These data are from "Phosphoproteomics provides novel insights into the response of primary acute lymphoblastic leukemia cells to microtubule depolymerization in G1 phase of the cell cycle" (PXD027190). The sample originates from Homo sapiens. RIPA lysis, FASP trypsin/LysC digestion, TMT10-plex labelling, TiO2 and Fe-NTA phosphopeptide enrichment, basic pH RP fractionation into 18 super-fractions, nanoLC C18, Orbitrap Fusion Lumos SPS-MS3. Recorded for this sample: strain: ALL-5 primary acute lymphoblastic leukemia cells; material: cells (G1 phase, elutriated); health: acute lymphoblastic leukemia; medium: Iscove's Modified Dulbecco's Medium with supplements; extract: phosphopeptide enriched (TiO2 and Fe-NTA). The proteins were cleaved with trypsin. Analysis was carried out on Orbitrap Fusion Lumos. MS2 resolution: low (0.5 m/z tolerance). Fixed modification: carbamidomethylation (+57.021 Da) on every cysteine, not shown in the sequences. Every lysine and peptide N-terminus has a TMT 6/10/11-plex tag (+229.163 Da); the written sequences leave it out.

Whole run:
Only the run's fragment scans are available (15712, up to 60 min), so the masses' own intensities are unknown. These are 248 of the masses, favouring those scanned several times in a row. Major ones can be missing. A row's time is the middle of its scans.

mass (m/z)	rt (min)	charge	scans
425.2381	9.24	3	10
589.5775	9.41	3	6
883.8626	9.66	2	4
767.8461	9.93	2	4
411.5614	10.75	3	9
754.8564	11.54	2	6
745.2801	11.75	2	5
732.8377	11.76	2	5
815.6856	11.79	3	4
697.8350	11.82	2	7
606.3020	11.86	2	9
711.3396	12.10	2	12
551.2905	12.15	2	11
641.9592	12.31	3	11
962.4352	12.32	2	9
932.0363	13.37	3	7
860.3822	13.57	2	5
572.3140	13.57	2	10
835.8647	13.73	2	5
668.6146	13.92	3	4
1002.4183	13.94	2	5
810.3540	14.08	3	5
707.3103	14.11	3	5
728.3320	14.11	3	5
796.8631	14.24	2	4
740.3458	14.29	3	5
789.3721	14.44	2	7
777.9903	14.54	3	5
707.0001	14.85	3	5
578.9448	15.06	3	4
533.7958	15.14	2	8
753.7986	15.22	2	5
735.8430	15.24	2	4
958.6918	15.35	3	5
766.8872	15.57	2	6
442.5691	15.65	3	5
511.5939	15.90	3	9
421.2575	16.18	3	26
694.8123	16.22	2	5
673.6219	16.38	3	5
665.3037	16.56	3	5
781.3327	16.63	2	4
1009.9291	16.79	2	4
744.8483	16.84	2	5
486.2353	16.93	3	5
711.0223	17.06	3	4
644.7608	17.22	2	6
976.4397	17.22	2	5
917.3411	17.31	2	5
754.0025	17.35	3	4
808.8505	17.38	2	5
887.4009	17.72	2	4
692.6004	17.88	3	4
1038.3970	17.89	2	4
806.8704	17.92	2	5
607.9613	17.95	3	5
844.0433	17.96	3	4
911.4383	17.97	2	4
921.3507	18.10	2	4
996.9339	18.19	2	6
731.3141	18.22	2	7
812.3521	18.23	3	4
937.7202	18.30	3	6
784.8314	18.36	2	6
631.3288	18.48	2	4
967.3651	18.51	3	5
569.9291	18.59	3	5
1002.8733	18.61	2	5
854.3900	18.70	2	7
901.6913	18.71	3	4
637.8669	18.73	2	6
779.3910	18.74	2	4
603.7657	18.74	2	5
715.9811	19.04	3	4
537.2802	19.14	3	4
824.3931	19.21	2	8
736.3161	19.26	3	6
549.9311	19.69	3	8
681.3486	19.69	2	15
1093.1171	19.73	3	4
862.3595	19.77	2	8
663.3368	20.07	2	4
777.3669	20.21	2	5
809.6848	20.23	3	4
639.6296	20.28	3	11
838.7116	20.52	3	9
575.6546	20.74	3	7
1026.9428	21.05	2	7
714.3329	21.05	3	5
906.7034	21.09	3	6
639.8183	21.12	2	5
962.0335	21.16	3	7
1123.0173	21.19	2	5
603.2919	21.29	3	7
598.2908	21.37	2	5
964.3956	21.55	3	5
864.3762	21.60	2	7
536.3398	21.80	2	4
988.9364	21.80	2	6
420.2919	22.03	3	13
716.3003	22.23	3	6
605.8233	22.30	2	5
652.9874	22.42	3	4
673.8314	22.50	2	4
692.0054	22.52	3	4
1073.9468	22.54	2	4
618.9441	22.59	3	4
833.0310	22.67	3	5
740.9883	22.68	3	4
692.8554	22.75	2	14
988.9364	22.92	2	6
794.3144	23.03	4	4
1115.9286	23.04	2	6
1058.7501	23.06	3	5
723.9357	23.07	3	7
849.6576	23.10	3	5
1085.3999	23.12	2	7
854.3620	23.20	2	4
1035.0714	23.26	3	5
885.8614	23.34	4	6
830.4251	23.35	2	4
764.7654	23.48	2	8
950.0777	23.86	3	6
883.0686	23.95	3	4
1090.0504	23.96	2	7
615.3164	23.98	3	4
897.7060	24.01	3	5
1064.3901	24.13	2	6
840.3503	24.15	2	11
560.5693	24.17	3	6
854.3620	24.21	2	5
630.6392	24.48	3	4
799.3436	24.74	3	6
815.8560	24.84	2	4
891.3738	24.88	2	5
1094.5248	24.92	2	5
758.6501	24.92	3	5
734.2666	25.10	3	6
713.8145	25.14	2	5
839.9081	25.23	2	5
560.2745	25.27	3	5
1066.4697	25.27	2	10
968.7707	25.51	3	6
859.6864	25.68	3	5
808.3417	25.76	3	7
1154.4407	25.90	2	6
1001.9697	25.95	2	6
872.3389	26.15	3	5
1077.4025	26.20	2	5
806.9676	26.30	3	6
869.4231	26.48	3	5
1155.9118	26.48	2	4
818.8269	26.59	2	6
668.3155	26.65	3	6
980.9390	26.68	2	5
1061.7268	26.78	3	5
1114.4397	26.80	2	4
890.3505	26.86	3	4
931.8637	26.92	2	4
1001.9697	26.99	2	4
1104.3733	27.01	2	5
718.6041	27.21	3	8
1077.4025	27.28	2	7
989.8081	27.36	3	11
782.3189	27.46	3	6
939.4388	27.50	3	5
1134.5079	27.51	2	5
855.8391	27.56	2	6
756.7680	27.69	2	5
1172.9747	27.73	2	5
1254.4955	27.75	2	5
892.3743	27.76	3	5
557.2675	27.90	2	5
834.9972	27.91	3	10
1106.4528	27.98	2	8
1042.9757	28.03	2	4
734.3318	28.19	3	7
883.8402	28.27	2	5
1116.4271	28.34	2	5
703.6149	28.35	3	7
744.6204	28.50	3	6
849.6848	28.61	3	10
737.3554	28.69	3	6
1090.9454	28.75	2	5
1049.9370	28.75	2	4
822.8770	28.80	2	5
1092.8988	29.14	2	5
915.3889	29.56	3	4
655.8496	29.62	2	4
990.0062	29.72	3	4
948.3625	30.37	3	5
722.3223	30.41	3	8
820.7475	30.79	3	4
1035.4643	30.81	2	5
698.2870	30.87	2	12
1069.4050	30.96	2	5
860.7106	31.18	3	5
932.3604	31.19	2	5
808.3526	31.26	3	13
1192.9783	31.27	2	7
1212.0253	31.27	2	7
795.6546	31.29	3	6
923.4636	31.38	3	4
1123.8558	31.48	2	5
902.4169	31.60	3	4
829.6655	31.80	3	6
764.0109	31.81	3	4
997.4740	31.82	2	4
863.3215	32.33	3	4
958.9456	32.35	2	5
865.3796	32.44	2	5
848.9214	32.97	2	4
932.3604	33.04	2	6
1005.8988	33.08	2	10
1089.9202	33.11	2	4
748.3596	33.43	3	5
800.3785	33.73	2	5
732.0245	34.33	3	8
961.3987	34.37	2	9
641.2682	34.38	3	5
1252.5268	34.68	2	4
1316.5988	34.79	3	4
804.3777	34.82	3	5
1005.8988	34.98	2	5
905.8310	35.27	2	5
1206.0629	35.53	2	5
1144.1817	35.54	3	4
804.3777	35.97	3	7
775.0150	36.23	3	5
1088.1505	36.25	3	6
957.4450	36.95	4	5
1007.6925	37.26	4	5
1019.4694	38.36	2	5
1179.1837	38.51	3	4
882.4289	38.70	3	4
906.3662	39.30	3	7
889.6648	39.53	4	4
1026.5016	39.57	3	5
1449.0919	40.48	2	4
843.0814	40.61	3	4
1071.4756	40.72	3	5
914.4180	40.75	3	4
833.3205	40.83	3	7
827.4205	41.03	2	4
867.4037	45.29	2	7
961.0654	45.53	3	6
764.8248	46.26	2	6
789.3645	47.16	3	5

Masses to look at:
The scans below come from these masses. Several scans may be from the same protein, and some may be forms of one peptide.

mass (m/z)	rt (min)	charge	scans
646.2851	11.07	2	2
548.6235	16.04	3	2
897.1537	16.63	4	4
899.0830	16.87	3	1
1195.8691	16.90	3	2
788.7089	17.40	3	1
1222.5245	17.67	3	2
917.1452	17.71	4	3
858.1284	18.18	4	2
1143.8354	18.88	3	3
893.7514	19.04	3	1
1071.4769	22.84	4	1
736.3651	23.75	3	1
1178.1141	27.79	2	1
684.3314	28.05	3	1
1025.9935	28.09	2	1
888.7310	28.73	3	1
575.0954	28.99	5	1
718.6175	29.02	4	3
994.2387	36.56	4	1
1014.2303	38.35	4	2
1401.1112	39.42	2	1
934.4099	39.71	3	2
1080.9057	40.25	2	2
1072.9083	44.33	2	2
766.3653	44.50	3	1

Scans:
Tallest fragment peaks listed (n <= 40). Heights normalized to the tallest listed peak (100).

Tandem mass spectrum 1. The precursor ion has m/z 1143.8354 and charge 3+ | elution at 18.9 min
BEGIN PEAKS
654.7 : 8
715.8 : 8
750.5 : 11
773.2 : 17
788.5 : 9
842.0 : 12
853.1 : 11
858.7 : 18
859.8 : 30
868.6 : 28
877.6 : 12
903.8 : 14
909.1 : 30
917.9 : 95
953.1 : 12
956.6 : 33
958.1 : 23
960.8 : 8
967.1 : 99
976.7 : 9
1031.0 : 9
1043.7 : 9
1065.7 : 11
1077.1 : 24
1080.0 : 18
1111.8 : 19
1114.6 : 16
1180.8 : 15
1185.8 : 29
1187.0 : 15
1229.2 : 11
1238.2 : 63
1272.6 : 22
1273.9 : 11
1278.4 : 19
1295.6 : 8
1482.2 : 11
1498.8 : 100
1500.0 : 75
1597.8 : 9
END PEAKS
Fragment ions: {"y(8)": 859.8, "y(9)": 960.8, "y(11)": 1185.8, "y(12)": 1272.6, "y(14)": 1498.8, "y(15)": 1597.8, "b(6)": 956.6, "b(6)-H3PO4": 858.7, "b(8)-H3PO4": 1043.7, "b(9)-H3PO4": 1180.8}
Top candidate: SS(ph)EEVDGQHPAQEEVPESPQTSGPEAENR
Reliability: low, 45%
Next best: S(ph)SEEVDGQHPAQEEVPESPQTSGPEAENR, low, 40%
Localization is not certain.
Source protein: CapZ-interacting protein (RCSD1, Q6JBY9)

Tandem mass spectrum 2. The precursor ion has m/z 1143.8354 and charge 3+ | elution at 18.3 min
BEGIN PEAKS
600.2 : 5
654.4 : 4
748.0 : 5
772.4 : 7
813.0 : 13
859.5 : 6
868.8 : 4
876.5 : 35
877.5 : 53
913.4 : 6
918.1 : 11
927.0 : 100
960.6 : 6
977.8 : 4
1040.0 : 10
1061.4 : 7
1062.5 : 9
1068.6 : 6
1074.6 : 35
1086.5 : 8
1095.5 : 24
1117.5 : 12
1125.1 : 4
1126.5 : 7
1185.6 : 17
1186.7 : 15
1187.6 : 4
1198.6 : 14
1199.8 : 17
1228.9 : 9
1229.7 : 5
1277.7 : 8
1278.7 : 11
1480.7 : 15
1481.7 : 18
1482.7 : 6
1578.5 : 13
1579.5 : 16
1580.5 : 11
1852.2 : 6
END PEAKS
Fragment ions: {"y(7)": 772.4, "y(8)": 859.5, "y(9)": 960.6, "y(11)": 1185.6, "y(13)": 1481.7, "y(14)": 1578.5, "b(6)": 876.5, "b(8)": 1061.4, "b(9)": 1198.6, "b(12)++": 748.0, "y(14)-H3PO4": 1480.7, "y(23)-H3PO4++": 1228.9, "b(10)-NH3": 1278.7, "b(28)-H3PO4++": 1579.5, "y(13) isotope": 1482.7}
Top candidate: SSEEVDGQHPAQEEVPES(ph)PQTSGPEAENR
Reliability: fairly high, 90%
Next best: none found
Source protein: CapZ-interacting protein (RCSD1, Q6JBY9)

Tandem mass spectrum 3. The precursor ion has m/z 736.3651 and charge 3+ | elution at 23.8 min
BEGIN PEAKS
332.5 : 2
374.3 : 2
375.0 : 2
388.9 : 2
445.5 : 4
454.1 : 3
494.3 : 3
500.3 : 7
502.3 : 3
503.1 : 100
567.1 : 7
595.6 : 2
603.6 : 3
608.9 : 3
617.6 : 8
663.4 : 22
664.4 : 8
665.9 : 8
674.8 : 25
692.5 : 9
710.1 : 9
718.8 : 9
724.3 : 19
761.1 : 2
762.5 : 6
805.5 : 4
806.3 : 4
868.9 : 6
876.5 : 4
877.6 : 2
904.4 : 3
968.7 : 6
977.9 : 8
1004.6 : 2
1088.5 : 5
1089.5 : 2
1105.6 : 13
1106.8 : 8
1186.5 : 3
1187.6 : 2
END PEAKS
Fragment ions: {"y(3)": 374.3, "y(6)": 761.1, "b(5)++": 445.5, "b(6)": 1004.6, "b(6)++": 503.1, "b(8)++": 617.6, "b(9)++": 674.8, "y(7)-H3PO4": 762.5, "y(8)-H3PO4": 876.5, "y(10)-H3PO4": 1105.6, "y(10)-NH3": 1186.5, "b(13)-H3PO4++": 868.9, "b(3) or y(6)-H3PO4": 663.4, "b(10)++ or y(13)-H3PO4++": 724.3, "y(8)-H3PO4 isotope": 877.6, "y(10)-NH3 isotope": 1187.6}
Top candidate: RNYILDQTNVYGS(ph)AQR
Reliability: high, 99%
Next best: none found
Source protein: Heterogeneous nuclear ribonucleoprotein U-like protein 1 (HNRNPUL1, Q9BUJ2)

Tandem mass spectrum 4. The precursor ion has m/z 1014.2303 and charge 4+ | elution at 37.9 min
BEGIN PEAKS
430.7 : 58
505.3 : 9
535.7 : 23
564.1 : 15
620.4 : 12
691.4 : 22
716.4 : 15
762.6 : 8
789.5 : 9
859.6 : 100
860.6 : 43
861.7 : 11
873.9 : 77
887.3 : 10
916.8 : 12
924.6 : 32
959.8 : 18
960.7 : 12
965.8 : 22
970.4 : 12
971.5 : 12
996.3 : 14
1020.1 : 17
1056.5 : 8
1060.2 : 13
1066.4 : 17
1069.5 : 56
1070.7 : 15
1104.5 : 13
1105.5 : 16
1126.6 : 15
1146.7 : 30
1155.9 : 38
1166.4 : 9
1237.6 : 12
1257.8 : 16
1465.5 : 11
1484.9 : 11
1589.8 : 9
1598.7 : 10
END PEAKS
Fragment ions: {"y(2)": 505.3, "y(4)": 691.4, "y(5)": 762.6, "y(6)": 859.6, "y(6)++": 430.7, "y(9)": 1126.6, "y(9)++": 564.1, "y(10)++": 620.4, "y(14)++": 873.9, "b(9)": 1166.4, "b(10)": 1237.6, "b(20)++": 1104.5, "b(29)++": 1598.7, "b(5)-H3PO4": 716.4, "b(18)-H3PO4++": 970.4, "b(19)-H2O++": 1060.2, "b(19)++ or y(8)": 1069.5, "y(6) isotope": 860.6}
Top candidate: CGEAS(ph)PPSAACGSPASQLVATPS(ph)LELGPIPAGEEK
Reliability: very low, 30%
Next best: CGEAS(ph)PPSAACGSPASQLVAT(ph)PSLELGPIPAGEEK, very low, 30%; CGEAS(ph)PPSAACGS(ph)PASQLVATPSLELGPIPAGEEK, very low, 5%; CGEASPPSAACGS(ph)PASQLVAT(ph)PSLELGPIPAGEEK, very low, 5%
Localization is not certain.
Source protein: Microtubule-associated protein 1S (MAP1S, Q66K74), if the peptide is right

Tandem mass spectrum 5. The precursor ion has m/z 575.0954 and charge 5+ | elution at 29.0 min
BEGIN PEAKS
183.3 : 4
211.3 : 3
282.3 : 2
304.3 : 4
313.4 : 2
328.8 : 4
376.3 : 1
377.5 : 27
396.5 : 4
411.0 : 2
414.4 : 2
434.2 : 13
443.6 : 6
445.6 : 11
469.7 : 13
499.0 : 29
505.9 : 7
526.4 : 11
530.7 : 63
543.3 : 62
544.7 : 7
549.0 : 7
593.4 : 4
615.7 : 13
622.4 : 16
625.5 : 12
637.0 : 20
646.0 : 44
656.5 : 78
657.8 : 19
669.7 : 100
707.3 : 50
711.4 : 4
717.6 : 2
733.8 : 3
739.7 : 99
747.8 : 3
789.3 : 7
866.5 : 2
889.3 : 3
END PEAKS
Fragment ions: {"y(5)": 625.5, "y(5)++": 313.4, "y(7)++": 445.6, "y(12)++": 789.3, "y(14)+++": 593.4, "y(15)+++": 622.4, "y(16)+++": 646.0, "y(17)+++": 669.7, "y(18)+++": 707.3, "y(19)+++": 739.7, "b(2)": 414.4, "b(3)": 543.3, "b(4)": 656.5, "b(5)++": 377.5, "b(6)": 866.5, "b(6)++": 434.2, "b(7)++": 469.7, "y(17)-H3PO4+++": 637.0, "y(12)+++ or b(3)-NH3": 526.4}
Top candidate: ALELPLAASSIPRPRT(ph)PS(ph)PESHR
Reliability: very low, 35%
Next best: ALELPLAAS(ph)SIPRPRTPS(ph)PESHR, very low, 25%; ALELPLAASS(ph)IPRPRTPS(ph)PESHR, very low, 25%
Localization is not certain.
Source protein: Microtubule-associated protein 1S (MAP1S, Q66K74)

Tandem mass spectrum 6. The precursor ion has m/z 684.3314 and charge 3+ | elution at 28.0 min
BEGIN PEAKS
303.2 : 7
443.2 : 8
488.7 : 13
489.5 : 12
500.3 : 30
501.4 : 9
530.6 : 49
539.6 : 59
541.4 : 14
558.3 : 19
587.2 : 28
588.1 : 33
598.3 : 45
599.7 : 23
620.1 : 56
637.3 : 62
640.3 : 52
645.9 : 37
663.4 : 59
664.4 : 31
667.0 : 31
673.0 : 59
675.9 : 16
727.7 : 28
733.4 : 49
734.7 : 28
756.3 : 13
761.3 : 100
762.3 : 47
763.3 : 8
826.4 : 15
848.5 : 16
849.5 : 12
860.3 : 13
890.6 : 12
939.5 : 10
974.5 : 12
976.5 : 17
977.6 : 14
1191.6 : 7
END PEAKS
Compared with scan 3, the neutral mass is about 156.10 Da lighter. Shared peaks include that scan's y(6). Shifted by that mass, divided by the ion's charge: that scan's b(6) to 848.5 (b(5) here), b(8)++ to 539.6 (b(7)++ here).
Fragment ions: {"y(2)": 303.2, "y(4)": 541.4, "y(5)": 598.3, "y(6)": 761.3, "y(7)": 860.3, "y(8)": 974.5, "b(4)": 733.4, "b(5)": 848.5, "b(6)": 976.5, "b(6)++": 488.7, "b(7)++": 539.6, "b(8)": 1191.6, "b(9)++": 645.9, "b(10)++": 727.7, "b(11)++": 756.3, "y(4)-H3PO4": 443.2, "y(5)-H3PO4": 500.3, "y(6)-H3PO4": 663.4, "b(8)-H2O++": 587.2, "b(13)-H3PO4++": 826.4, "y(5)-H3PO4 isotope": 501.4, "y(6)-H3PO4 isotope": 664.4, "y(6) isotope": 762.3}
Top candidate: NYILDQTNVYGS(ph)AQR
Reliability: high, 99%
Next best: none found
Source protein: Heterogeneous nuclear ribonucleoprotein U-like protein 1 (HNRNPUL1, Q9BUJ2)

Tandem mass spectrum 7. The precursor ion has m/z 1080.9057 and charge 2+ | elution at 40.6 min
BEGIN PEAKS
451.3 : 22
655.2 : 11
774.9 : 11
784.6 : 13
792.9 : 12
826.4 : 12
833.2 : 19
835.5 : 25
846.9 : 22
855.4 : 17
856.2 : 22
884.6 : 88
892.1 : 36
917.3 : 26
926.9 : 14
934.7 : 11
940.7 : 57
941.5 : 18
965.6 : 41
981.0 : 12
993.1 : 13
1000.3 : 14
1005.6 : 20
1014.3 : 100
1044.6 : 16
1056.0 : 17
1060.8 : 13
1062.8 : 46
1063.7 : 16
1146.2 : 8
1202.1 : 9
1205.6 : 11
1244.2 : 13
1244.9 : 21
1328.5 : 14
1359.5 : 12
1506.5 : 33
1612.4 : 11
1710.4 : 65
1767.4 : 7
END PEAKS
Fragment ions: {"y(4)": 451.3, "y(6)": 655.2, "y(8)": 917.3, "y(11)": 1328.5, "b(5)": 833.2, "b(6)": 1000.3, "b(8)": 1244.2, "b(10)": 1506.5, "b(12)": 1710.4, "b(13)": 1767.4, "b(8)-H3PO4": 1146.2, "b(12)-H3PO4": 1612.4, "b(15)-H3PO4++": 965.6, "y(12)-H3PO4 or b(9)": 1359.5}
Top candidate: EESEES(ph)DEDM(ox)GFGLFD
Reliability: medium, 80%
Next best: EES(ph)EESDEDM(ox)GFGLFD, very low, 10%
Localization is not certain.
Source protein: Putative ribosomal protein uL10-like (RPLP0P6, Q8NHW5) (or a close relative)

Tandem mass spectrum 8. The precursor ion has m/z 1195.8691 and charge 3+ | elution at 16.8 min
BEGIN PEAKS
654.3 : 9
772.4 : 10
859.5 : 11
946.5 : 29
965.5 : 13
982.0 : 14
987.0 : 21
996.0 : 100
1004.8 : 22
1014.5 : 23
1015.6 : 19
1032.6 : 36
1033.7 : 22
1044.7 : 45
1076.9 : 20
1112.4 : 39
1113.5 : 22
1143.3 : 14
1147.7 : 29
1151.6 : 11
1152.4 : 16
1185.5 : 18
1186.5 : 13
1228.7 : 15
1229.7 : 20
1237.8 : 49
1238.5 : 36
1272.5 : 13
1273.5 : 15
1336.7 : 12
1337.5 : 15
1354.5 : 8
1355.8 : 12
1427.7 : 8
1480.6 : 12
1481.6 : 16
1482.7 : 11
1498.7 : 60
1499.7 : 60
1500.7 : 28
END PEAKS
Fragment ions: {"y(7)": 772.4, "y(8)": 859.5, "y(11)": 1185.5, "y(12)": 1272.5, "y(14)": 1498.7, "y(20)++": 1076.9, "y(23)++": 1237.8, "b(7)": 1112.4, "b(16)++": 1044.7, "y(14)-H2O": 1480.6, "y(14)-NH3": 1481.6, "y(23)-H2O++": 1228.7, "b(7)-H3PO4": 1014.5, "b(10)-H3PO4": 1336.7, "b(8)-NH3 or b(19)-H3PO4++": 1152.4, "b(7) isotope": 1113.5, "y(11) isotope": 1186.5, "y(14)-NH3 isotope": 1482.7, "y(14) isotope": 1499.7}
Top candidate: RS(ph)SEEVDGQHPAQEEVPESPQTSGPEAENR
Reliability: very low, 20%
Next best: RSS(ph)EEVDGQHPAQEEVPESPQTSGPEAENR, very low, 20%; RSSEEVDGQHPAQEEVPES(ph)PQTSGPEAENR, very low, 20%
Localization is not certain.
Source protein: CapZ-interacting protein (RCSD1, Q6JBY9), if the peptide is right

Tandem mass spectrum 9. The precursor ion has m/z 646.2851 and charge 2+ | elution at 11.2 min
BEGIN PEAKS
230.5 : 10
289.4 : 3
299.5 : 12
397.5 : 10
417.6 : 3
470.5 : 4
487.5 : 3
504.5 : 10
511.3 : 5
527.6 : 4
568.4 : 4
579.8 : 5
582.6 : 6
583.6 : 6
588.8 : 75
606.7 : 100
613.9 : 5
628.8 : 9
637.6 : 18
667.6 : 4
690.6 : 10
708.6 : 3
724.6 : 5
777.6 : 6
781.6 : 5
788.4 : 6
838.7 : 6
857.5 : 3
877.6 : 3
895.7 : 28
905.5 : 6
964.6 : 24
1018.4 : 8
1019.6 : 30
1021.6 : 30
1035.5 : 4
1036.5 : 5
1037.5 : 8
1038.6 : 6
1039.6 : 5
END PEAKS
Fragment ions: {"y(2)": 289.4, "y(3)": 417.6, "y(4)": 504.5, "y(5)": 667.6, "y(6)": 724.6, "y(7)": 781.6, "y(8)": 838.7, "y(9)": 895.7, "b(1)": 397.5, "b(4)": 568.4, "b(6)": 788.4, "y(4)-NH3": 487.5, "y(9)-H2O": 877.6, "b(4)-H3PO4": 470.5, "b(5)-H3PO4": 527.6, "b(6)-H3PO4": 690.6, "b(7)-H3PO4": 777.6, "b(8)-H3PO4": 905.5, "p-H2O++": 637.6}
Top candidate: S(ph)GGGGYSQNR
Reliability: high, 99%
Next best: none found
Source protein: Heterogeneous nuclear ribonucleoprotein U-like protein 1 (HNRNPUL1, Q9BUJ2)

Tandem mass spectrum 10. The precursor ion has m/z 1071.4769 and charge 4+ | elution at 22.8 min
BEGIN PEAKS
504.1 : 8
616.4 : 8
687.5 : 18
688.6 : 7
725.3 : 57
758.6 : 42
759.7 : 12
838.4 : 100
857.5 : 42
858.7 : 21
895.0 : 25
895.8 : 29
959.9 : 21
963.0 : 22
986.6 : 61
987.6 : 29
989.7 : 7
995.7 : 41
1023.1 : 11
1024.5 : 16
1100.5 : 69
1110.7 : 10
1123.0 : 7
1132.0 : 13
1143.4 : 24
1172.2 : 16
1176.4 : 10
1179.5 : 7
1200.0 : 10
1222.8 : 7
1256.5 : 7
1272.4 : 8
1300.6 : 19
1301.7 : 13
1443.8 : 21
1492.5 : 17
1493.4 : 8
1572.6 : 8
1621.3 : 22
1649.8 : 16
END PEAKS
Fragment ions: {"y(6)++": 504.1, "y(10)++": 725.3, "y(13)++": 895.0, "y(17)++": 1132.0, "y(22)++": 1443.8, "y(23)++": 1492.5, "b(4)": 616.4, "b(5)": 687.5, "b(6)": 758.6, "b(7)": 857.5, "b(8)": 986.6, "b(11)": 1300.6, "y(19)-H3PO4++": 1222.8, "b(22)-H3PO4++": 1256.5, "y(22)+++ or b(17)-H3PO4++": 963.0, "b(5) isotope": 688.6, "b(6) isotope": 759.7, "b(7) isotope": 858.7, "b(8) isotope": 987.6, "b(11) isotope": 1301.7}
Top candidate: EGEAAAVEGPCPSQES(ph)LSQEENPEPTEDERSEEK
Reliability: very low, 35%
Next best: EGEAAAVEGPCPS(ph)QESLSQEENPEPTEDERSEEK, very low, 30%; EGEAAAVEGPCPSQESLS(ph)QEENPEPTEDERSEEK, very low, 25%
Localization is not certain.
Source protein: RNA N(6)-adenosine-methyltransferase METTL16 (METTL16, Q86W50)

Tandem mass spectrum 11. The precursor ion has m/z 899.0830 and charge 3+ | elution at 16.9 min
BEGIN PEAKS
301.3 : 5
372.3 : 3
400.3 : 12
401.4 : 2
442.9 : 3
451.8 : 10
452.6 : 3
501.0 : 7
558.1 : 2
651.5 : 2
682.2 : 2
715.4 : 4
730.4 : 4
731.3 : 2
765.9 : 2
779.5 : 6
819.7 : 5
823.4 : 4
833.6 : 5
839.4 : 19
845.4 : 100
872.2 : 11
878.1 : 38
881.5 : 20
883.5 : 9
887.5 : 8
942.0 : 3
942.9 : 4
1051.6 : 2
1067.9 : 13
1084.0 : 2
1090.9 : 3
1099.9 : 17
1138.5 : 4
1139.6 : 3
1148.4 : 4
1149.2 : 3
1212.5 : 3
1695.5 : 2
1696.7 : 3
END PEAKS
Fragment ions: {"y(7)": 833.6, "y(8)++": 501.0, "y(14)++": 779.5, "y(21)++": 1099.9, "b(1)": 301.3, "b(2)": 400.3, "b(5)": 715.4, "b(7)": 883.5, "b(9)": 1051.6, "b(10)": 1138.5, "y(8)-H3PO4++": 451.8, "y(14)-H3PO4++": 730.4, "y(19)-H3PO4++": 942.0, "y(21)-H2O++": 1090.9, "b(16)-H2O++": 839.4, "b(21)-H3PO4++": 1084.0, "a(2)": 372.3, "b(2) isotope": 401.4}
Top candidate: AVPM(ox)APAPASPGSSNDS(ph)SARSQER
Reliability: low, 50%
Next best: AVPM(ox)APAPASPGSSNDSS(ph)ARSQER, very low, 25%; AVPM(ox)APAPASPGSSNDSSARS(ph)QER, very low, 20%
Localization is not certain.
Source protein: Microtubule-associated protein 1S (MAP1S, Q66K74)

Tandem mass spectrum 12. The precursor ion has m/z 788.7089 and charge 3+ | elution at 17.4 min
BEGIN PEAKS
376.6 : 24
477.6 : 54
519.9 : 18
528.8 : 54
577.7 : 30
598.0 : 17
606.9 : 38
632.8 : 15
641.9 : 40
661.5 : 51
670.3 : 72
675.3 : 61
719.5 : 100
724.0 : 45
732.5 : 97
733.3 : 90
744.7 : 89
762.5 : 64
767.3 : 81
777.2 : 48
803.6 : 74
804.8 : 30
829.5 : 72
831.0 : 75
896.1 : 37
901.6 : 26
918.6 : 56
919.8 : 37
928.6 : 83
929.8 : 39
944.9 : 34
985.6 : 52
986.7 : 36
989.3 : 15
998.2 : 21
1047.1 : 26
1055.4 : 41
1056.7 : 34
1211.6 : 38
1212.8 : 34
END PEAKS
Fragment ions: {"y(2)": 477.6, "y(5)": 901.6, "y(7)++": 577.7, "y(8)++": 641.9, "b(5)": 829.5, "b(6)": 928.6, "b(7)": 985.6, "b(9)": 1211.6, "b(10)++": 675.3, "b(11)++": 732.5, "b(14)++": 944.9, "y(5)-H3PO4": 803.6, "y(6)-H3PO4": 918.6, "y(8)-H2O++": 632.8, "b(13)-H3PO4++": 831.0, "b(7) isotope": 986.7, "b(9) isotope": 1212.8}
Top candidate: VQNEEVGPEHDS(ph)QETK
Reliability: fairly high, 90%
Next best: VQNEEVGPEHDSQET(ph)K, very low, 10%
Localization is not certain.
Source protein: CapZ-interacting protein (RCSD1, Q6JBY9)

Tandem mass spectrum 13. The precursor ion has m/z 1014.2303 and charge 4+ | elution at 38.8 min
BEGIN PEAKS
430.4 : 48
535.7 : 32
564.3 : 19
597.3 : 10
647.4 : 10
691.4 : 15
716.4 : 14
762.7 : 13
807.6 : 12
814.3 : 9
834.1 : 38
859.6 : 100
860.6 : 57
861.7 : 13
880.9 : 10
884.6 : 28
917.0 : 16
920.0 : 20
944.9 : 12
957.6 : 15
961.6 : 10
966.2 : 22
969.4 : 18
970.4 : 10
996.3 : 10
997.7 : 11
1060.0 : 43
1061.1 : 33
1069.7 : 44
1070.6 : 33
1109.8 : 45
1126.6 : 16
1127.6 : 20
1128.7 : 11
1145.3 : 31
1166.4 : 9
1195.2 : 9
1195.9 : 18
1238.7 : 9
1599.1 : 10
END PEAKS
Fragment ions: {"y(4)": 691.4, "y(6)": 859.6, "y(6)++": 430.4, "y(8)": 1069.7, "y(8)++": 535.7, "y(9)": 1126.6, "y(17)++": 969.4, "b(4)": 647.4, "b(5)": 814.3, "b(9)": 1166.4, "b(21)++": 1195.2, "b(5)-H3PO4": 716.4, "b(8)-H3PO4": 997.7, "y(6) isotope": 860.6, "y(8) isotope": 1070.6}
Top candidate: CGEAS(ph)PPSAACGS(ph)PASQLVATPSLELGPIPAGEEK
Reliability: very low, 35%
Next best: CGEAS(ph)PPSAACGSPASQLVAT(ph)PSLELGPIPAGEEK, very low, 15%; CGEAS(ph)PPSAACGSPAS(ph)QLVATPSLELGPIPAGEEK, very low, 10%; CGEAS(ph)PPSAACGSPASQLVATPS(ph)LELGPIPAGEEK, very low, 10%
Localization is not certain.
Source protein: Microtubule-associated protein 1S (MAP1S, Q66K74), if the peptide is right

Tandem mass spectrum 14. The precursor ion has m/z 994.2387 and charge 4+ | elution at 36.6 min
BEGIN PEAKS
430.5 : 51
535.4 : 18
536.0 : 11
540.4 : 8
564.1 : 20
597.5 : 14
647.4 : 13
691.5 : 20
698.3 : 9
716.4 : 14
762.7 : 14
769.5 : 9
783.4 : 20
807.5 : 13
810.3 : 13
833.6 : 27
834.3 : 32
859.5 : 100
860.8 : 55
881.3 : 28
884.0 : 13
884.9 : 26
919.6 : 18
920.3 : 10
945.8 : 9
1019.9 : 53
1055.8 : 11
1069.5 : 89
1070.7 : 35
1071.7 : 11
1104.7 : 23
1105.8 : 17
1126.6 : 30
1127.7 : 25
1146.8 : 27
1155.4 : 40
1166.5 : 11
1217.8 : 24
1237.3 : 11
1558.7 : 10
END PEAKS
Fragment ions: {"y(4)": 691.5, "y(5)": 762.7, "y(6)": 859.5, "y(6)++": 430.5, "y(8)": 1069.5, "y(8)++": 535.4, "y(9)": 1126.6, "y(9)++": 564.1, "y(14)++": 833.6, "y(15)++": 884.0, "y(16)++": 919.6, "b(4)": 647.4, "b(9)": 1166.5, "b(20)++": 1104.7, "b(21)++": 1155.4, "b(29)++": 1558.7, "b(5)-H3PO4": 716.4, "b(20)-H3PO4++": 1055.8, "y(8) isotope": 1070.7, "y(9) isotope": 1127.7}
Top candidate: CGEAS(ph)PPSAACGSPASQLVATPSLELGPIPAGEEK
Reliability: medium, 65%
Next best: CGEASPPSAACGS(ph)PASQLVATPSLELGPIPAGEEK, very low, 15%; CGEASPPS(ph)AACGSPASQLVATPSLELGPIPAGEEK, very low, 5%
Localization is not certain.
Source protein: Microtubule-associated protein 1S (MAP1S, Q66K74)

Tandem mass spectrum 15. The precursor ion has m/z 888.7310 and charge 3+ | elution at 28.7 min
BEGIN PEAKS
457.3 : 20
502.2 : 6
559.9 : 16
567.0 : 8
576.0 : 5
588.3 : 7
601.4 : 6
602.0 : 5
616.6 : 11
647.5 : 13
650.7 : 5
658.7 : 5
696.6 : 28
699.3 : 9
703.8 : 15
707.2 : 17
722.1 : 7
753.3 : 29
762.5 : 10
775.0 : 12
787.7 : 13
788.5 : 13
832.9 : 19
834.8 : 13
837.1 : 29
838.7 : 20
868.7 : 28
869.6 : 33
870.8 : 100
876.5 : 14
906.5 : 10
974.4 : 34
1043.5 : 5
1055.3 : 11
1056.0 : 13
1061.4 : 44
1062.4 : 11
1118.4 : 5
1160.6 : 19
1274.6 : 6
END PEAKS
Fragment ions: {"y(4)": 588.3, "y(7)": 974.4, "y(8)": 1061.4, "y(9)": 1160.6, "y(17)++": 1056.0, "b(7)++": 502.2, "b(8)": 1118.4, "b(8)++": 559.9, "b(9)++": 616.6, "b(10)++": 696.6, "y(5)-H2O": 699.3, "y(8)-H2O": 1043.5, "b(3)-H3PO4": 457.3, "b(10)-H3PO4++": 647.5, "b(11)-H3PO4++": 703.8, "b(13)-H2O++": 837.1, "y(8) isotope": 1062.4}
Top candidate: SAS(ph)PHDVDLCLVSPCEFEHR
Reliability: medium, 75%
Next best: S(ph)ASPHDVDLCLVSPCEFEHR, very low, 15%
Localization is not certain.
Source protein: Microtubule-associated protein 1S (MAP1S, Q66K74)

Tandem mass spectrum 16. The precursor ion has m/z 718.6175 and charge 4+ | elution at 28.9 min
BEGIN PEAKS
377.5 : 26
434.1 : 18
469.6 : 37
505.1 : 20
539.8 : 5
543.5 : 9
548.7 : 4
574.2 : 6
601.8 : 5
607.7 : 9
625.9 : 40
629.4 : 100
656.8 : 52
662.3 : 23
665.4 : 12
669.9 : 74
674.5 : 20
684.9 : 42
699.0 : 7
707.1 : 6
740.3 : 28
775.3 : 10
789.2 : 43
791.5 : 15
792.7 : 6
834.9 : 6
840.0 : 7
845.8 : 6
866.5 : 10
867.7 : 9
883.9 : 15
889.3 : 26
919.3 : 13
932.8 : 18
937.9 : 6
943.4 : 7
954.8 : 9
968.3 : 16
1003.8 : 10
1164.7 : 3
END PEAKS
Fragment ions: {"y(7)": 889.3, "y(10)++": 662.3, "y(11)++": 740.3, "y(12)++": 789.2, "y(13)++": 845.8, "y(15)++": 932.8, "y(16)++": 968.3, "y(17)++": 1003.8, "b(3)": 543.5, "b(5)++": 377.5, "b(6)": 866.5, "b(7)++": 469.6, "b(8)++": 505.1, "y(7)-H3PO4": 791.5, "y(14)-H3PO4++": 840.0, "y(17)-H3PO4++": 954.8, "b(10)-H2O": 1164.7, "b(16)-H3PO4++": 943.4, "b(16)-H3PO4+++": 629.4, "b(20)-H3PO4+++": 792.7, "b(13)++ or y(6)-NH3": 775.3}
Top candidate: ALELPLAASSIPRPRT(ph)PS(ph)PESHR
Reliability: low, 45%
Next best: ALELPLAASSIPRPRT(ph)PSPES(ph)HR, very low, 35%; ALELPLAASSIPRPRTPS(ph)PES(ph)HR, very low, 5%
Localization is not certain.
Source protein: Microtubule-associated protein 1S (MAP1S, Q66K74)

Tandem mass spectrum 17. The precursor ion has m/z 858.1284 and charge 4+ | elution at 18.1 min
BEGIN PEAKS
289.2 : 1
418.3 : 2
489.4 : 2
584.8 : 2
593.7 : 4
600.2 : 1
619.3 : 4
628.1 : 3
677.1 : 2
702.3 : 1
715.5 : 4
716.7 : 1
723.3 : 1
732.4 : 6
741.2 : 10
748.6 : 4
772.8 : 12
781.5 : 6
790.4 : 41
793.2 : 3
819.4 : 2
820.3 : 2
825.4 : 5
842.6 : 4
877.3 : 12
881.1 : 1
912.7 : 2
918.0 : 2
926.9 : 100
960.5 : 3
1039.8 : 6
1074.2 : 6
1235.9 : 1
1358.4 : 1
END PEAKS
Fragment ions: {"y(3)": 418.3, "y(4)": 489.4, "y(6)": 715.5, "y(9)": 960.5, "y(11)++": 593.7, "b(14)++": 877.3, "b(15)++": 926.9, "b(17)++": 1039.8, "y(8)-NH3": 842.6, "y(12)-H3PO4++": 628.1, "b(18)-H3PO4++": 1074.2, "y(14)-H3PO4++ or y(13)++": 741.2, "y(6) isotope": 716.7}
Top candidate: SSEEVDGQHPAQEEVPES(ph)PQTSGPEAENR
Reliability: fairly high, 85%
Next best: none found
Source protein: CapZ-interacting protein (RCSD1, Q6JBY9)

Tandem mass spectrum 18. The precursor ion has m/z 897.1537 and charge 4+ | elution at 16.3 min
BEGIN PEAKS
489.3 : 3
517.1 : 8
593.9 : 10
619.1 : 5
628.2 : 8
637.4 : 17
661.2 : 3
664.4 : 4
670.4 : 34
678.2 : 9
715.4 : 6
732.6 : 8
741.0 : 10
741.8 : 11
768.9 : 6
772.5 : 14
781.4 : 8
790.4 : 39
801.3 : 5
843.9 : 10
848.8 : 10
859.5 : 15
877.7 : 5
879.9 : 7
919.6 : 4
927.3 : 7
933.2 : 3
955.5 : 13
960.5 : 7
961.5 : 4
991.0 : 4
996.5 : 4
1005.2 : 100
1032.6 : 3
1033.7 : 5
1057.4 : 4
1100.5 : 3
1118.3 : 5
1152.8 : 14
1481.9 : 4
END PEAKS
Against scan 17, the neutral mass is about 156.10 Da heavier. Recurring here: that scan's y(4), y(6) and y(9).
Fragment ions: {"y(4)": 489.3, "y(6)": 715.4, "y(7)": 772.5, "y(8)": 859.5, "y(9)": 960.5, "y(13)++": 741.8, "b(7)++": 517.1, "b(10)++": 678.2, "b(15)+++": 637.4, "b(16)+++": 670.4, "y(12)-H3PO4++": 628.2, "y(14)-H3PO4++": 741.0, "y(17)-H3PO4++": 919.6, "y(9) isotope": 961.5}
Top candidate: RSSEEVDGQHPAQEEVPES(ph)PQTSGPEAENR
Reliability: fairly high, 95%
Next best: none found
Source protein: CapZ-interacting protein (RCSD1, Q6JBY9)

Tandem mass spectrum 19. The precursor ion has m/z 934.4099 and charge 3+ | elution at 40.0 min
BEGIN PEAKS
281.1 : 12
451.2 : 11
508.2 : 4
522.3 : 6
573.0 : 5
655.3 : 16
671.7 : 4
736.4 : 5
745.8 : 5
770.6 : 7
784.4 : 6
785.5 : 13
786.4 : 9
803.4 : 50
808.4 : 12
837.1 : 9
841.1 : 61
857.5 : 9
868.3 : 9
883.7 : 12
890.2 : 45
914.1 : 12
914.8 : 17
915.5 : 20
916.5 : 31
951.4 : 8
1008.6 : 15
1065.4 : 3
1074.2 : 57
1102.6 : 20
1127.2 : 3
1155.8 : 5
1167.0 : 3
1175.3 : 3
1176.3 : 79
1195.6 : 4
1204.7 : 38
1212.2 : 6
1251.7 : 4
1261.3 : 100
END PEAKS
Fragment ions: {"y(2)": 281.1, "y(4)": 451.2, "y(6)": 655.3, "b(5)++": 508.2, "b(6)++": 573.0, "b(9)++": 785.5, "b(12)++": 951.4, "b(13)++": 1008.6, "b(14)++": 1074.2, "b(15)++": 1102.6, "b(16)++": 1176.3, "b(17)++": 1204.7, "b(18)++": 1261.3, "b(8)-H3PO4++": 671.7, "b(9)-H3PO4++": 736.4, "b(16)-H3PO4++": 1127.2, "b(16)-H2O++": 1167.0, "b(17)-H3PO4++": 1155.8, "b(17)-H2O++": 1195.6, "b(18)-H3PO4++": 1212.2}
Top candidate: VEAKEES(ph)EESDEDMGFGLFD
Reliability: fairly high, 95%
Next best: none found
Source protein: Putative ribosomal protein uL10-like (RPLP0P6, Q8NHW5) (or a close relative)

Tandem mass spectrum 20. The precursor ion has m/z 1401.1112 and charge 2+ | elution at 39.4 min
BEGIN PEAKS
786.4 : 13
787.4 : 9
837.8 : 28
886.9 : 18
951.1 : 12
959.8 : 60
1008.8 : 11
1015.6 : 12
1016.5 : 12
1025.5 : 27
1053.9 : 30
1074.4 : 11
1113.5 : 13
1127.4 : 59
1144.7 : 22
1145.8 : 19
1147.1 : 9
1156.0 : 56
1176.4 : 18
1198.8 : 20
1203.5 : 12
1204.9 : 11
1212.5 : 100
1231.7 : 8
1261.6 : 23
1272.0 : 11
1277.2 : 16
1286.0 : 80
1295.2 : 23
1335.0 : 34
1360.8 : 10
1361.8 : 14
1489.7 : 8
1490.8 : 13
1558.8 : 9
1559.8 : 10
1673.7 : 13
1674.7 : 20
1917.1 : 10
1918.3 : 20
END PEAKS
The same neutral mass as scan 19, at another charge. A modification may sit on another residue here, which would move the fragments between the two sites. Recurring here: that scan's b(12)++, b(13)++, b(16)++ and b(17)++.
Fragment ions: {"y(7)": 786.4, "b(5)": 1015.6, "b(6)": 1144.7, "b(7)": 1231.7, "b(8)": 1360.8, "b(9)": 1489.7, "b(12)++": 951.1, "b(13)++": 1008.8, "b(16)++": 1176.4, "b(17)++": 1204.9, "b(19)++": 1335.0, "y(14)-H3PO4": 1559.8, "b(10)-H3PO4": 1558.8, "b(11)-H3PO4++": 837.8, "b(13)-H3PO4++": 959.8, "b(15)-H3PO4++": 1053.9, "b(16)-H3PO4++": 1127.4, "b(17)-H3PO4++": 1156.0, "b(18)-H3PO4++": 1212.5, "b(19)-H3PO4++": 1286.0, "b(4) or b(11)++": 886.9, "b(6) isotope": 1145.8}
Top candidate: VEAKEESEES(ph)DEDMGFGLFD
Reliability: high, 98%
Next best: none found
Source protein: Putative ribosomal protein uL10-like (RPLP0P6, Q8NHW5) (or a close relative)

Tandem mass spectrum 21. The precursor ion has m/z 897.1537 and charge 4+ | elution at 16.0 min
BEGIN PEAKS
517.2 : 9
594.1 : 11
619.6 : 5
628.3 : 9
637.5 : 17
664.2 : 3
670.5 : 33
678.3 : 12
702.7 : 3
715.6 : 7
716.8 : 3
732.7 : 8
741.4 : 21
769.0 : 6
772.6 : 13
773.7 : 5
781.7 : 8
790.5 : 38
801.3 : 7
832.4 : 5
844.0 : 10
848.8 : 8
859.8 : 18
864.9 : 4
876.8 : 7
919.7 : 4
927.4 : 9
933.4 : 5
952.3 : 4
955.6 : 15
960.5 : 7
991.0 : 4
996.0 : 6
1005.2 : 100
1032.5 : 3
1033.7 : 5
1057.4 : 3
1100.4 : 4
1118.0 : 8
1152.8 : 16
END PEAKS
Same precursor as scan 18 and at about the same time. Shared peaks include that scan's b(7)++, b(10)++, b(16)+++, y(6), y(7), y(8) and y(9).
Fragment ions: {"y(6)": 715.6, "y(7)": 772.6, "y(8)": 859.8, "y(9)": 960.5, "b(7)++": 517.2, "b(10)++": 678.3, "b(16)+++": 670.5, "y(17)-H3PO4++": 919.7, "y(7) isotope": 773.7}
Top candidate: RSSEEVDGQHPAQEEVPES(ph)PQTSGPEAENR
Reliability: fairly high, 85%
Next best: none found
Source protein: CapZ-interacting protein (RCSD1, Q6JBY9)

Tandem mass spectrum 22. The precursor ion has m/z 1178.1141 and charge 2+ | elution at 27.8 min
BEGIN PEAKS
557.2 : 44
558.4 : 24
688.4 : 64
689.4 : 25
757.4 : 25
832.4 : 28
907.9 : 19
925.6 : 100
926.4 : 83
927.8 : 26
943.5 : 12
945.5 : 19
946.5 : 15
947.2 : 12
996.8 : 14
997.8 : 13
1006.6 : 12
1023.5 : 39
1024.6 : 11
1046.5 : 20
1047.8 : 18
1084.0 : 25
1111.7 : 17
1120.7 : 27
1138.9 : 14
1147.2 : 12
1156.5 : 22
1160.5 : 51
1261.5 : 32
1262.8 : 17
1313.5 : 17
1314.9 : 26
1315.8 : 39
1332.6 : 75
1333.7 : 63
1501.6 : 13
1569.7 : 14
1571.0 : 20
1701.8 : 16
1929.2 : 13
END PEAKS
Fragment ions: {"y(4)": 688.4, "y(7)": 1023.5, "b(3)": 557.2, "b(6)": 832.4, "b(7)": 945.5, "b(8)": 1046.5, "b(10)": 1261.5, "b(11)": 1332.6, "y(5)-H3PO4": 757.4, "y(7)-H3PO4": 925.6, "b(9)-H2O": 1156.5, "b(14)-H3PO4": 1569.7, "y(4) isotope": 689.4, "y(7) isotope": 1024.6, "b(11) isotope": 1333.7}
Top candidate: VLDTSSLTQSAPAS(ph)PTNK
Reliability: high, 99%
Next best: none found
Source protein: Regulatory-associated protein of mTOR (RPTOR, Q8N122)

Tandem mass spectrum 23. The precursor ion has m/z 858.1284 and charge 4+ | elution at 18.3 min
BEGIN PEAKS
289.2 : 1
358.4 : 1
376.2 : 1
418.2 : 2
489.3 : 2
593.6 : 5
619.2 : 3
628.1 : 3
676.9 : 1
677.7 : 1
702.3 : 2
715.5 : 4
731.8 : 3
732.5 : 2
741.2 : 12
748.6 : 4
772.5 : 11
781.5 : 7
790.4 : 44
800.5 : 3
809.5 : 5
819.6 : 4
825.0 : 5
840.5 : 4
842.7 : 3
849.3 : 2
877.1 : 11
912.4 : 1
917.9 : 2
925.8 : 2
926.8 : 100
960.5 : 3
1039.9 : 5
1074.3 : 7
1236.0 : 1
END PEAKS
The same precursor as scan 17 and at about the same time. Shared peaks include that scan's b(14)++, b(15)++, b(17)++, y(4), y(6), y(9) and y(11)++.
Fragment ions: {"y(4)": 489.3, "y(6)": 715.5, "y(7)": 772.5, "y(9)": 960.5, "y(11)++": 593.6, "b(14)++": 877.1, "b(15)++": 926.8, "b(17)++": 1039.9, "y(12)-H3PO4++": 628.1, "y(23)-H3PO4+++": 819.6, "b(18)-H3PO4++": 1074.3, "y(14)-H3PO4++ or y(13)++": 741.2}
Top candidate: SSEEVDGQHPAQEEVPES(ph)PQTSGPEAENR
Reliability: fairly high, 85%
Next best: none found
Source protein: CapZ-interacting protein (RCSD1, Q6JBY9)

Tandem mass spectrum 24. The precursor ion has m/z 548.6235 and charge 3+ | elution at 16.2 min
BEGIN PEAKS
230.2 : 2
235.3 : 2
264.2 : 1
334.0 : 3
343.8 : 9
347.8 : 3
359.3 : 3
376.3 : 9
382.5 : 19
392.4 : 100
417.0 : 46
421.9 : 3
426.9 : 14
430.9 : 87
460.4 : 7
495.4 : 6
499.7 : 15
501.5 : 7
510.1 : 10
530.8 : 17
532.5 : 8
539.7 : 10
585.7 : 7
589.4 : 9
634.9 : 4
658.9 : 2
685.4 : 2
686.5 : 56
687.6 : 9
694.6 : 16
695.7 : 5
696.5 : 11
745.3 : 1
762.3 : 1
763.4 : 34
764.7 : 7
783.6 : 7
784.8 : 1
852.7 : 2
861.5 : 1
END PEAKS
Fragment ions: {"y(1)": 376.3, "y(3)": 532.5, "y(4)": 589.4, "y(5)": 686.5, "y(5)++": 343.8, "y(6)": 783.6, "y(6)++": 392.4, "b(1)": 359.3, "b(2)": 460.4, "b(4)++": 347.8, "b(5)": 861.5, "y(7)-H3PO4": 852.7, "y(7)-H3PO4++": 426.9, "y(8)-H3PO4++": 495.4, "b(5)-H3PO4": 763.4, "b(5)-H3PO4++": 382.5, "b(6)-H3PO4++": 430.9, "y(5) isotope": 687.6}
Top candidate: ETPHS(ph)PPGGVK
Reliability: high, 98%
Next best: none found
Source protein: CapZ-interacting protein (RCSD1, Q6JBY9)

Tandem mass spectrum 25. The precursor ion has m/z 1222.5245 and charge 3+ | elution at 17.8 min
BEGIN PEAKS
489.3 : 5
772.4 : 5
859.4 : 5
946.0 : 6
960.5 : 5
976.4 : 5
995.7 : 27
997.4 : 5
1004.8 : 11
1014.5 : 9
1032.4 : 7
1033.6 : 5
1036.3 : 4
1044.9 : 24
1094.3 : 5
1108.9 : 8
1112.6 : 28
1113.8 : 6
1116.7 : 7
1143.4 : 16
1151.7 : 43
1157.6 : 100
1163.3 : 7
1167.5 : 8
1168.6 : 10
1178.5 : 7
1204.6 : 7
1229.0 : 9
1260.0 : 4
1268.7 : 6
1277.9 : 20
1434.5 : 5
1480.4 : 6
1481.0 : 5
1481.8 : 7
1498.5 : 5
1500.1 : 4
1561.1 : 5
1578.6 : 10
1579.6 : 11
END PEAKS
Fragment ions: {"y(4)": 489.3, "y(7)": 772.4, "y(8)": 859.4, "y(9)": 960.5, "y(13)": 1481.8, "y(14)": 1578.6, "y(18)++": 1032.4, "y(20)++": 1116.7, "y(23)++": 1277.9, "b(6)": 997.4, "b(7)": 1112.6, "b(16)++": 1044.9, "b(18)++": 1157.6, "y(11)-H2O": 1167.5, "y(11)-NH3": 1168.6, "y(23)-H3PO4++": 1229.0, "y(23)-H2O++": 1268.7, "b(7)-H3PO4": 1014.5, "b(8)-H2O": 1151.7, "b(15)-H3PO4++": 946.0, "b(18)-H3PO4++": 1108.9}
Top candidate: RS(ph)SEEVDGQHPAQEEVPES(ph)PQTSGPEAENR
Reliability: low, 40%
Next best: RSS(ph)EEVDGQHPAQEEVPES(ph)PQTSGPEAENR, low, 40%
Localization is not certain.
Source protein: CapZ-interacting protein (RCSD1, Q6JBY9), if the peptide is right

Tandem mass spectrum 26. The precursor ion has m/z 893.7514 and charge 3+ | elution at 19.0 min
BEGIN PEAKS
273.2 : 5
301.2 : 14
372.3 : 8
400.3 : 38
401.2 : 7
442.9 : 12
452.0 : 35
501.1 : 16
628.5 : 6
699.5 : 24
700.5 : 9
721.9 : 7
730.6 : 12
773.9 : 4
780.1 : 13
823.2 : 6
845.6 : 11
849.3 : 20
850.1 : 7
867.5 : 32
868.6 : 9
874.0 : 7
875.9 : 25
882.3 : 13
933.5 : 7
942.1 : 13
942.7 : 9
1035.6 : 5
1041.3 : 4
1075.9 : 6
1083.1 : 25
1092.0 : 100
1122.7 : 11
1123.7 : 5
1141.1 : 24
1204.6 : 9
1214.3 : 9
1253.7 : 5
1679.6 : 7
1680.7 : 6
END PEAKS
Fragment ions: {"y(15)++": 823.2, "y(18)++": 942.7, "y(21)++": 1092.0, "b(1)": 301.2, "b(2)": 400.3, "b(4)": 628.5, "b(5)": 699.5, "b(7)": 867.5, "b(9)": 1035.6, "b(10)": 1122.7, "b(20)++": 1041.3, "y(8)-H3PO4++": 452.0, "y(13)-H2O++": 721.9, "y(18)-H2O++": 933.5, "y(19)-H3PO4++": 942.1, "y(21)-H2O++": 1083.1, "b(21)-H3PO4++": 1075.9, "a(1)": 273.2, "a(2)": 372.3, "y(8)++ or y(4)-H3PO4": 501.1, "y(14)-H3PO4++ or y(13)++": 730.6, "b(2) isotope": 401.2, "b(5) isotope": 700.5, "b(7) isotope": 868.6, "b(10) isotope": 1123.7}
Top candidate: AVPMAPAPASPGSSNDSSARS(ph)QER
Reliability: very low, 35%
Next best: AVPMAPAPASPGSSNDSS(ph)ARSQER, very low, 35%; AVPMAPAPASPGSSNDS(ph)SARSQER, very low, 25%
Localization is not certain.
Source protein: Microtubule-associated protein 1S (MAP1S, Q66K74)

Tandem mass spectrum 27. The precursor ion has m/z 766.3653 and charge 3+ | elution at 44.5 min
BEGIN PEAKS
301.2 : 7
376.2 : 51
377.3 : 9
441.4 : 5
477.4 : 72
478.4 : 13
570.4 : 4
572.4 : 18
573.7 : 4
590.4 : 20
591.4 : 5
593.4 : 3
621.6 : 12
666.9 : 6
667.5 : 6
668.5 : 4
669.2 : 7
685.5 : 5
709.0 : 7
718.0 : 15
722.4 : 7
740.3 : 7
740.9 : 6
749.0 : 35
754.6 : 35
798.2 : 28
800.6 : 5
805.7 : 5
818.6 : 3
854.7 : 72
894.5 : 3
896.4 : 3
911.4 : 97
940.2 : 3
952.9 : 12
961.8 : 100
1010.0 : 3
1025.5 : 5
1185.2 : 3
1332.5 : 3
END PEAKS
Fragment ions: {"y(1)": 376.2, "y(2)": 477.4, "y(3)": 590.4, "y(5)": 818.6, "b(1)": 301.2, "b(6)": 896.4, "b(7)": 1025.5, "b(8)++": 593.4, "b(9)": 1332.5, "b(9)++": 666.9, "b(10)++": 740.3, "b(12)++": 854.7, "b(13)++": 911.4, "b(14)++": 961.8, "y(3)-H2O": 572.4, "y(4)-H2O": 685.5, "y(5)-H2O": 800.6, "b(5)-H3PO4": 669.2, "b(11)-H3PO4++": 749.0, "b(12)-H3PO4++": 805.7, "b(11)++ or b(6)-H3PO4": 798.2, "b(14)-H2O++ or b(14)-NH3++": 952.9, "y(1) isotope": 377.3, "y(2) isotope": 478.4, "y(3) isotope": 591.4}
Top candidate: APS(ph)SDEECFFDLLTK
Reliability: low, 50%
Next best: APSS(ph)DEECFFDLLTK, low, 50%
Localization is not certain.
Source protein: G-protein-signaling modulator 1 (GPSM1, Q86YR5)

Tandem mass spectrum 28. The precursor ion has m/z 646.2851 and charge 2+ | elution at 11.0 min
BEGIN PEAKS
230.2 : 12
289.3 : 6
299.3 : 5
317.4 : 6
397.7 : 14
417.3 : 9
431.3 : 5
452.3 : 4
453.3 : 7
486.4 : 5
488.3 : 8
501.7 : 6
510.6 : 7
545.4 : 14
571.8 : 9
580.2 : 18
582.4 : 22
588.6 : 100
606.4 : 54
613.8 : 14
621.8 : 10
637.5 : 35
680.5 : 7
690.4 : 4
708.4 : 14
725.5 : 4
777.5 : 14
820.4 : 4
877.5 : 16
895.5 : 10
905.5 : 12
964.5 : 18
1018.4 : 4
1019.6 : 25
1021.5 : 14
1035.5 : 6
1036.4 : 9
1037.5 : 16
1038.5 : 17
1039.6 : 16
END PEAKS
Fragment ions: {"y(3)": 417.3, "b(1)": 317.4, "b(3)": 431.3, "b(4)": 488.3, "b(5)": 545.4, "b(6)": 708.4, "y(4)-H3PO4": 486.4, "y(8)-H3PO4": 820.4, "y(9)-H3PO4": 877.5, "b(6)-H2O": 690.4, "b(7)-H3PO4": 777.5, "b(8)-H3PO4": 905.5, "b(9)-H3PO4": 1019.6, "a(6)": 680.5, "p-H2O++": 637.5}
Top candidate: SGGGGYS(ph)QNR
Reliability: high, 99%
Next best: none found
Source protein: Heterogeneous nuclear ribonucleoprotein U-like protein 1 (HNRNPUL1, Q9BUJ2)

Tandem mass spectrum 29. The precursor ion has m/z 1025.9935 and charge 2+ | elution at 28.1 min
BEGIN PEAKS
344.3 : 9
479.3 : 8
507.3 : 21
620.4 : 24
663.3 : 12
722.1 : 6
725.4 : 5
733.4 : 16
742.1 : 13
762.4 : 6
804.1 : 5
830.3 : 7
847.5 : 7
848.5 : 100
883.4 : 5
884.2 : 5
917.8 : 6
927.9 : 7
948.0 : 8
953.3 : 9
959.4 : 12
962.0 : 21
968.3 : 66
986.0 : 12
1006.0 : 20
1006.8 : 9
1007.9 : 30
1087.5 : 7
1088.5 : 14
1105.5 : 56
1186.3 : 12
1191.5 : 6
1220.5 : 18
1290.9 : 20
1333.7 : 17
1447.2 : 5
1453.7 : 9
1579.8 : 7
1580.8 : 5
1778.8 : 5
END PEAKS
Same neutral mass as scan 6, in a different charge state and at about the same time. Recurring here: scan 6's b(4), b(5) and b(8).
Fragment ions: {"b(1)": 344.3, "b(2)": 507.3, "b(3)": 620.4, "b(4)": 733.4, "b(5)": 848.5, "b(8)": 1191.5, "b(9)": 1290.9, "b(10)": 1453.7, "y(6)-H3PO4": 663.3, "y(7)-H3PO4": 762.4, "y(10)-H3PO4": 1105.5, "y(11)-H3PO4": 1220.5, "y(12)-H3PO4": 1333.7, "b(5)-H2O": 830.3, "b(6)-NH3": 959.4, "b(12)-H3PO4": 1579.8, "b(14)-H3PO4": 1778.8, "a(2)": 479.3, "b(12)-H3PO4 isotope": 1580.8}
Top candidate: NYILDQTNVYGS(ph)AQR
Reliability: high, 99%
Next best: none found
Source protein: Heterogeneous nuclear ribonucleoprotein U-like protein 1 (HNRNPUL1, Q9BUJ2)

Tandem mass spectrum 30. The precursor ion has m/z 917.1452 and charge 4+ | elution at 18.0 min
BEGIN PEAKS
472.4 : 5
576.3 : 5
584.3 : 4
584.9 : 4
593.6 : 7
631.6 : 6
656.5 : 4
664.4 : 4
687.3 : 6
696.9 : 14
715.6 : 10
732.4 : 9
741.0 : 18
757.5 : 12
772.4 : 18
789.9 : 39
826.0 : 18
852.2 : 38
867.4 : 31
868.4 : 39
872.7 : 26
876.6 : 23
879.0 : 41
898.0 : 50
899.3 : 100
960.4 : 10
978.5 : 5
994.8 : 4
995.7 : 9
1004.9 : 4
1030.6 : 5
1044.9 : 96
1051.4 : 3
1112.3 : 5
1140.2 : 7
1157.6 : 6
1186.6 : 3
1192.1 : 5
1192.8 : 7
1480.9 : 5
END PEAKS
Fragment ions: {"y(6)": 715.6, "y(7)": 772.4, "y(9)": 960.4, "y(11)++": 593.6, "y(14)++": 789.9, "y(23)+++": 852.2, "b(16)++": 1044.9, "b(16)+++": 696.9, "b(18)++": 1157.6, "y(14)-H3PO4++": 741.0, "b(6)-H3PO4": 899.3, "b(11)-H2O++": 757.5, "b(16)-H3PO4++": 995.7, "b(19)-H3PO4++": 1192.1}
Top candidate: RSS(ph)EEVDGQHPAQEEVPES(ph)PQTSGPEAENR
Reliability: low, 40%
Next best: RS(ph)SEEVDGQHPAQEEVPES(ph)PQTSGPEAENR, low, 40%
Localization is not certain.
Source protein: CapZ-interacting protein (RCSD1, Q6JBY9)

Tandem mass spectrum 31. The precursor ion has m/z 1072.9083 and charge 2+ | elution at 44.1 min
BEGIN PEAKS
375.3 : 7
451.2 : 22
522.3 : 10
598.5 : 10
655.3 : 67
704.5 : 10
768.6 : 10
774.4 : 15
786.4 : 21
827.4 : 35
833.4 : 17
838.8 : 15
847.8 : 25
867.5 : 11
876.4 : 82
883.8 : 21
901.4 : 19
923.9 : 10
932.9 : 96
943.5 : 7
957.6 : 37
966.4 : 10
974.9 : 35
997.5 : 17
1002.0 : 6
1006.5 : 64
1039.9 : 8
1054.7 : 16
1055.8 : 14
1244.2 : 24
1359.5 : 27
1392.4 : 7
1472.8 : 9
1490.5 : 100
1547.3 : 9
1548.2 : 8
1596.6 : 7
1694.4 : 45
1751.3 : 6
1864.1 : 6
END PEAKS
Compared with scan 20, the neutral mass is about 656.41 Da lighter. The peaks in common include that scan's y(7). Moved by the same mass: that scan's b(8) to 704.5 (b(4) here), b(9) to 833.4 (b(5) here).
Fragment ions: {"y(4)": 451.2, "y(5)": 598.5, "y(6)": 655.3, "y(7)": 786.4, "y(8)": 901.4, "b(4)": 704.5, "b(5)": 833.4, "b(9)": 1359.5, "b(10)": 1490.5, "b(12)": 1694.4, "b(10)-H3PO4": 1392.4, "b(12)-H3PO4": 1596.6, "b(13)-H3PO4++": 827.4, "b(15)-H3PO4++": 957.6}
Top candidate: EESEES(ph)DEDMGFGLFD
Reliability: high, 99%
Next best: none found
Source protein: Putative ribosomal protein uL10-like (RPLP0P6, Q8NHW5) (or a close relative)

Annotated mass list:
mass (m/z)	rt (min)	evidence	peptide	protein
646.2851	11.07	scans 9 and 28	SGGGGYS(ph)QNR	HNRNPUL1
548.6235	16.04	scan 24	ETPHS(ph)PPGGVK	RCSD1
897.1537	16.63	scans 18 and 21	RSSEEVDGQHPAQEEVPES(ph)PQTSGPEAENR	RCSD1
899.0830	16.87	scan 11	AVPM(ox)APAPASPGSSNDS(ph)SARSQER (site uncertain)	MAP1S
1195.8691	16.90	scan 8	RS(ph)SEEVDGQHPAQEEVPESPQTSGPEAENR (only a guess)	RCSD1, if the peptide is right
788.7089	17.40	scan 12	VQNEEVGPEHDS(ph)QETK (site uncertain)	RCSD1
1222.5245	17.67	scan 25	RS(ph)SEEVDGQHPAQEEVPES(ph)PQTSGPEAENR (only a guess)	RCSD1, if the peptide is right
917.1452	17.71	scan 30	RSS(ph)EEVDGQHPAQEEVPES(ph)PQTSGPEAENR (site uncertain)	RCSD1
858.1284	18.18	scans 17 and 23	SSEEVDGQHPAQEEVPES(ph)PQTSGPEAENR	RCSD1
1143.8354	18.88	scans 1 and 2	SSEEVDGQHPAQEEVPES(ph)PQTSGPEAENR	RCSD1
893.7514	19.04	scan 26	AVPMAPAPASPGSSNDSSARS(ph)QER (site uncertain)	MAP1S
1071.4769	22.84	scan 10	EGEAAAVEGPCPSQES(ph)LSQEENPEPTEDERSEEK (site uncertain)	METTL16
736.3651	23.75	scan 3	RNYILDQTNVYGS(ph)AQR	HNRNPUL1
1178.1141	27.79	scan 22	VLDTSSLTQSAPAS(ph)PTNK	RPTOR
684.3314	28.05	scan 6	NYILDQTNVYGS(ph)AQR	HNRNPUL1
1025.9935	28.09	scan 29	NYILDQTNVYGS(ph)AQR	HNRNPUL1
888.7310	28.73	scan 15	SAS(ph)PHDVDLCLVSPCEFEHR (site uncertain)	MAP1S
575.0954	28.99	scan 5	ALELPLAASSIPRPRT(ph)PS(ph)PESHR (site uncertain)	MAP1S
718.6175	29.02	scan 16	ALELPLAASSIPRPRT(ph)PS(ph)PESHR (site uncertain)	MAP1S
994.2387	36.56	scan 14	CGEAS(ph)PPSAACGSPASQLVATPSLELGPIPAGEEK (site uncertain)	MAP1S
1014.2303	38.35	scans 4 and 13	CGEAS(ph)PPSAACGS(ph)PASQLVATPSLELGPIPAGEEK (only a guess)	MAP1S, if the peptide is right
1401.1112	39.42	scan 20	VEAKEESEES(ph)DEDMGFGLFD	RPLP0P6 (or a close relative)
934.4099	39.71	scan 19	VEAKEES(ph)EESDEDMGFGLFD	RPLP0P6 (or a close relative)
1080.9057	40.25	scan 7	EESEES(ph)DEDM(ox)GFGLFD (site uncertain)	RPLP0P6 (or a close relative)
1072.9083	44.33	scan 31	EESEES(ph)DEDMGFGLFD	RPLP0P6 (or a close relative)
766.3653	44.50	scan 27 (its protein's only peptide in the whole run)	APS(ph)SDEECFFDLLTK (site uncertain)	GPSM1 (rests on one peptide)

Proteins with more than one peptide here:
- Scans 1, 2, 12, 17, 18, 21, 23, 24 and 30: 4 peptides of CapZ-interacting protein (RCSD1, Q6JBY9). These scans cover residues 266-295, 322-337 and 347-357 of its 416 residues. Scans 8 and 25 may belong here too.
- Scans 3, 6, 9, 28 and 29: 3 peptides of Heterogeneous nuclear ribonucleoprotein U-like protein 1 (HNRNPUL1, Q9BUJ2). These scans cover residues 500-515 and 662-671 of its 856 residues.
- Scans 5, 11, 14, 15, 16 and 26: 4 peptides of Microtubule-associated protein 1S (MAP1S, Q66K74). These scans cover residues 588-645, 729-748 and 750-773 of its 1059 residues. Scans 4 and 13 may belong here too.
- Scans 7, 19, 20 and 31: 2 peptides of Putative ribosomal protein uL10-like (RPLP0P6, Q8NHW5). These scans cover residues 298-317 of its 317 residues. Each could also come from a close relative.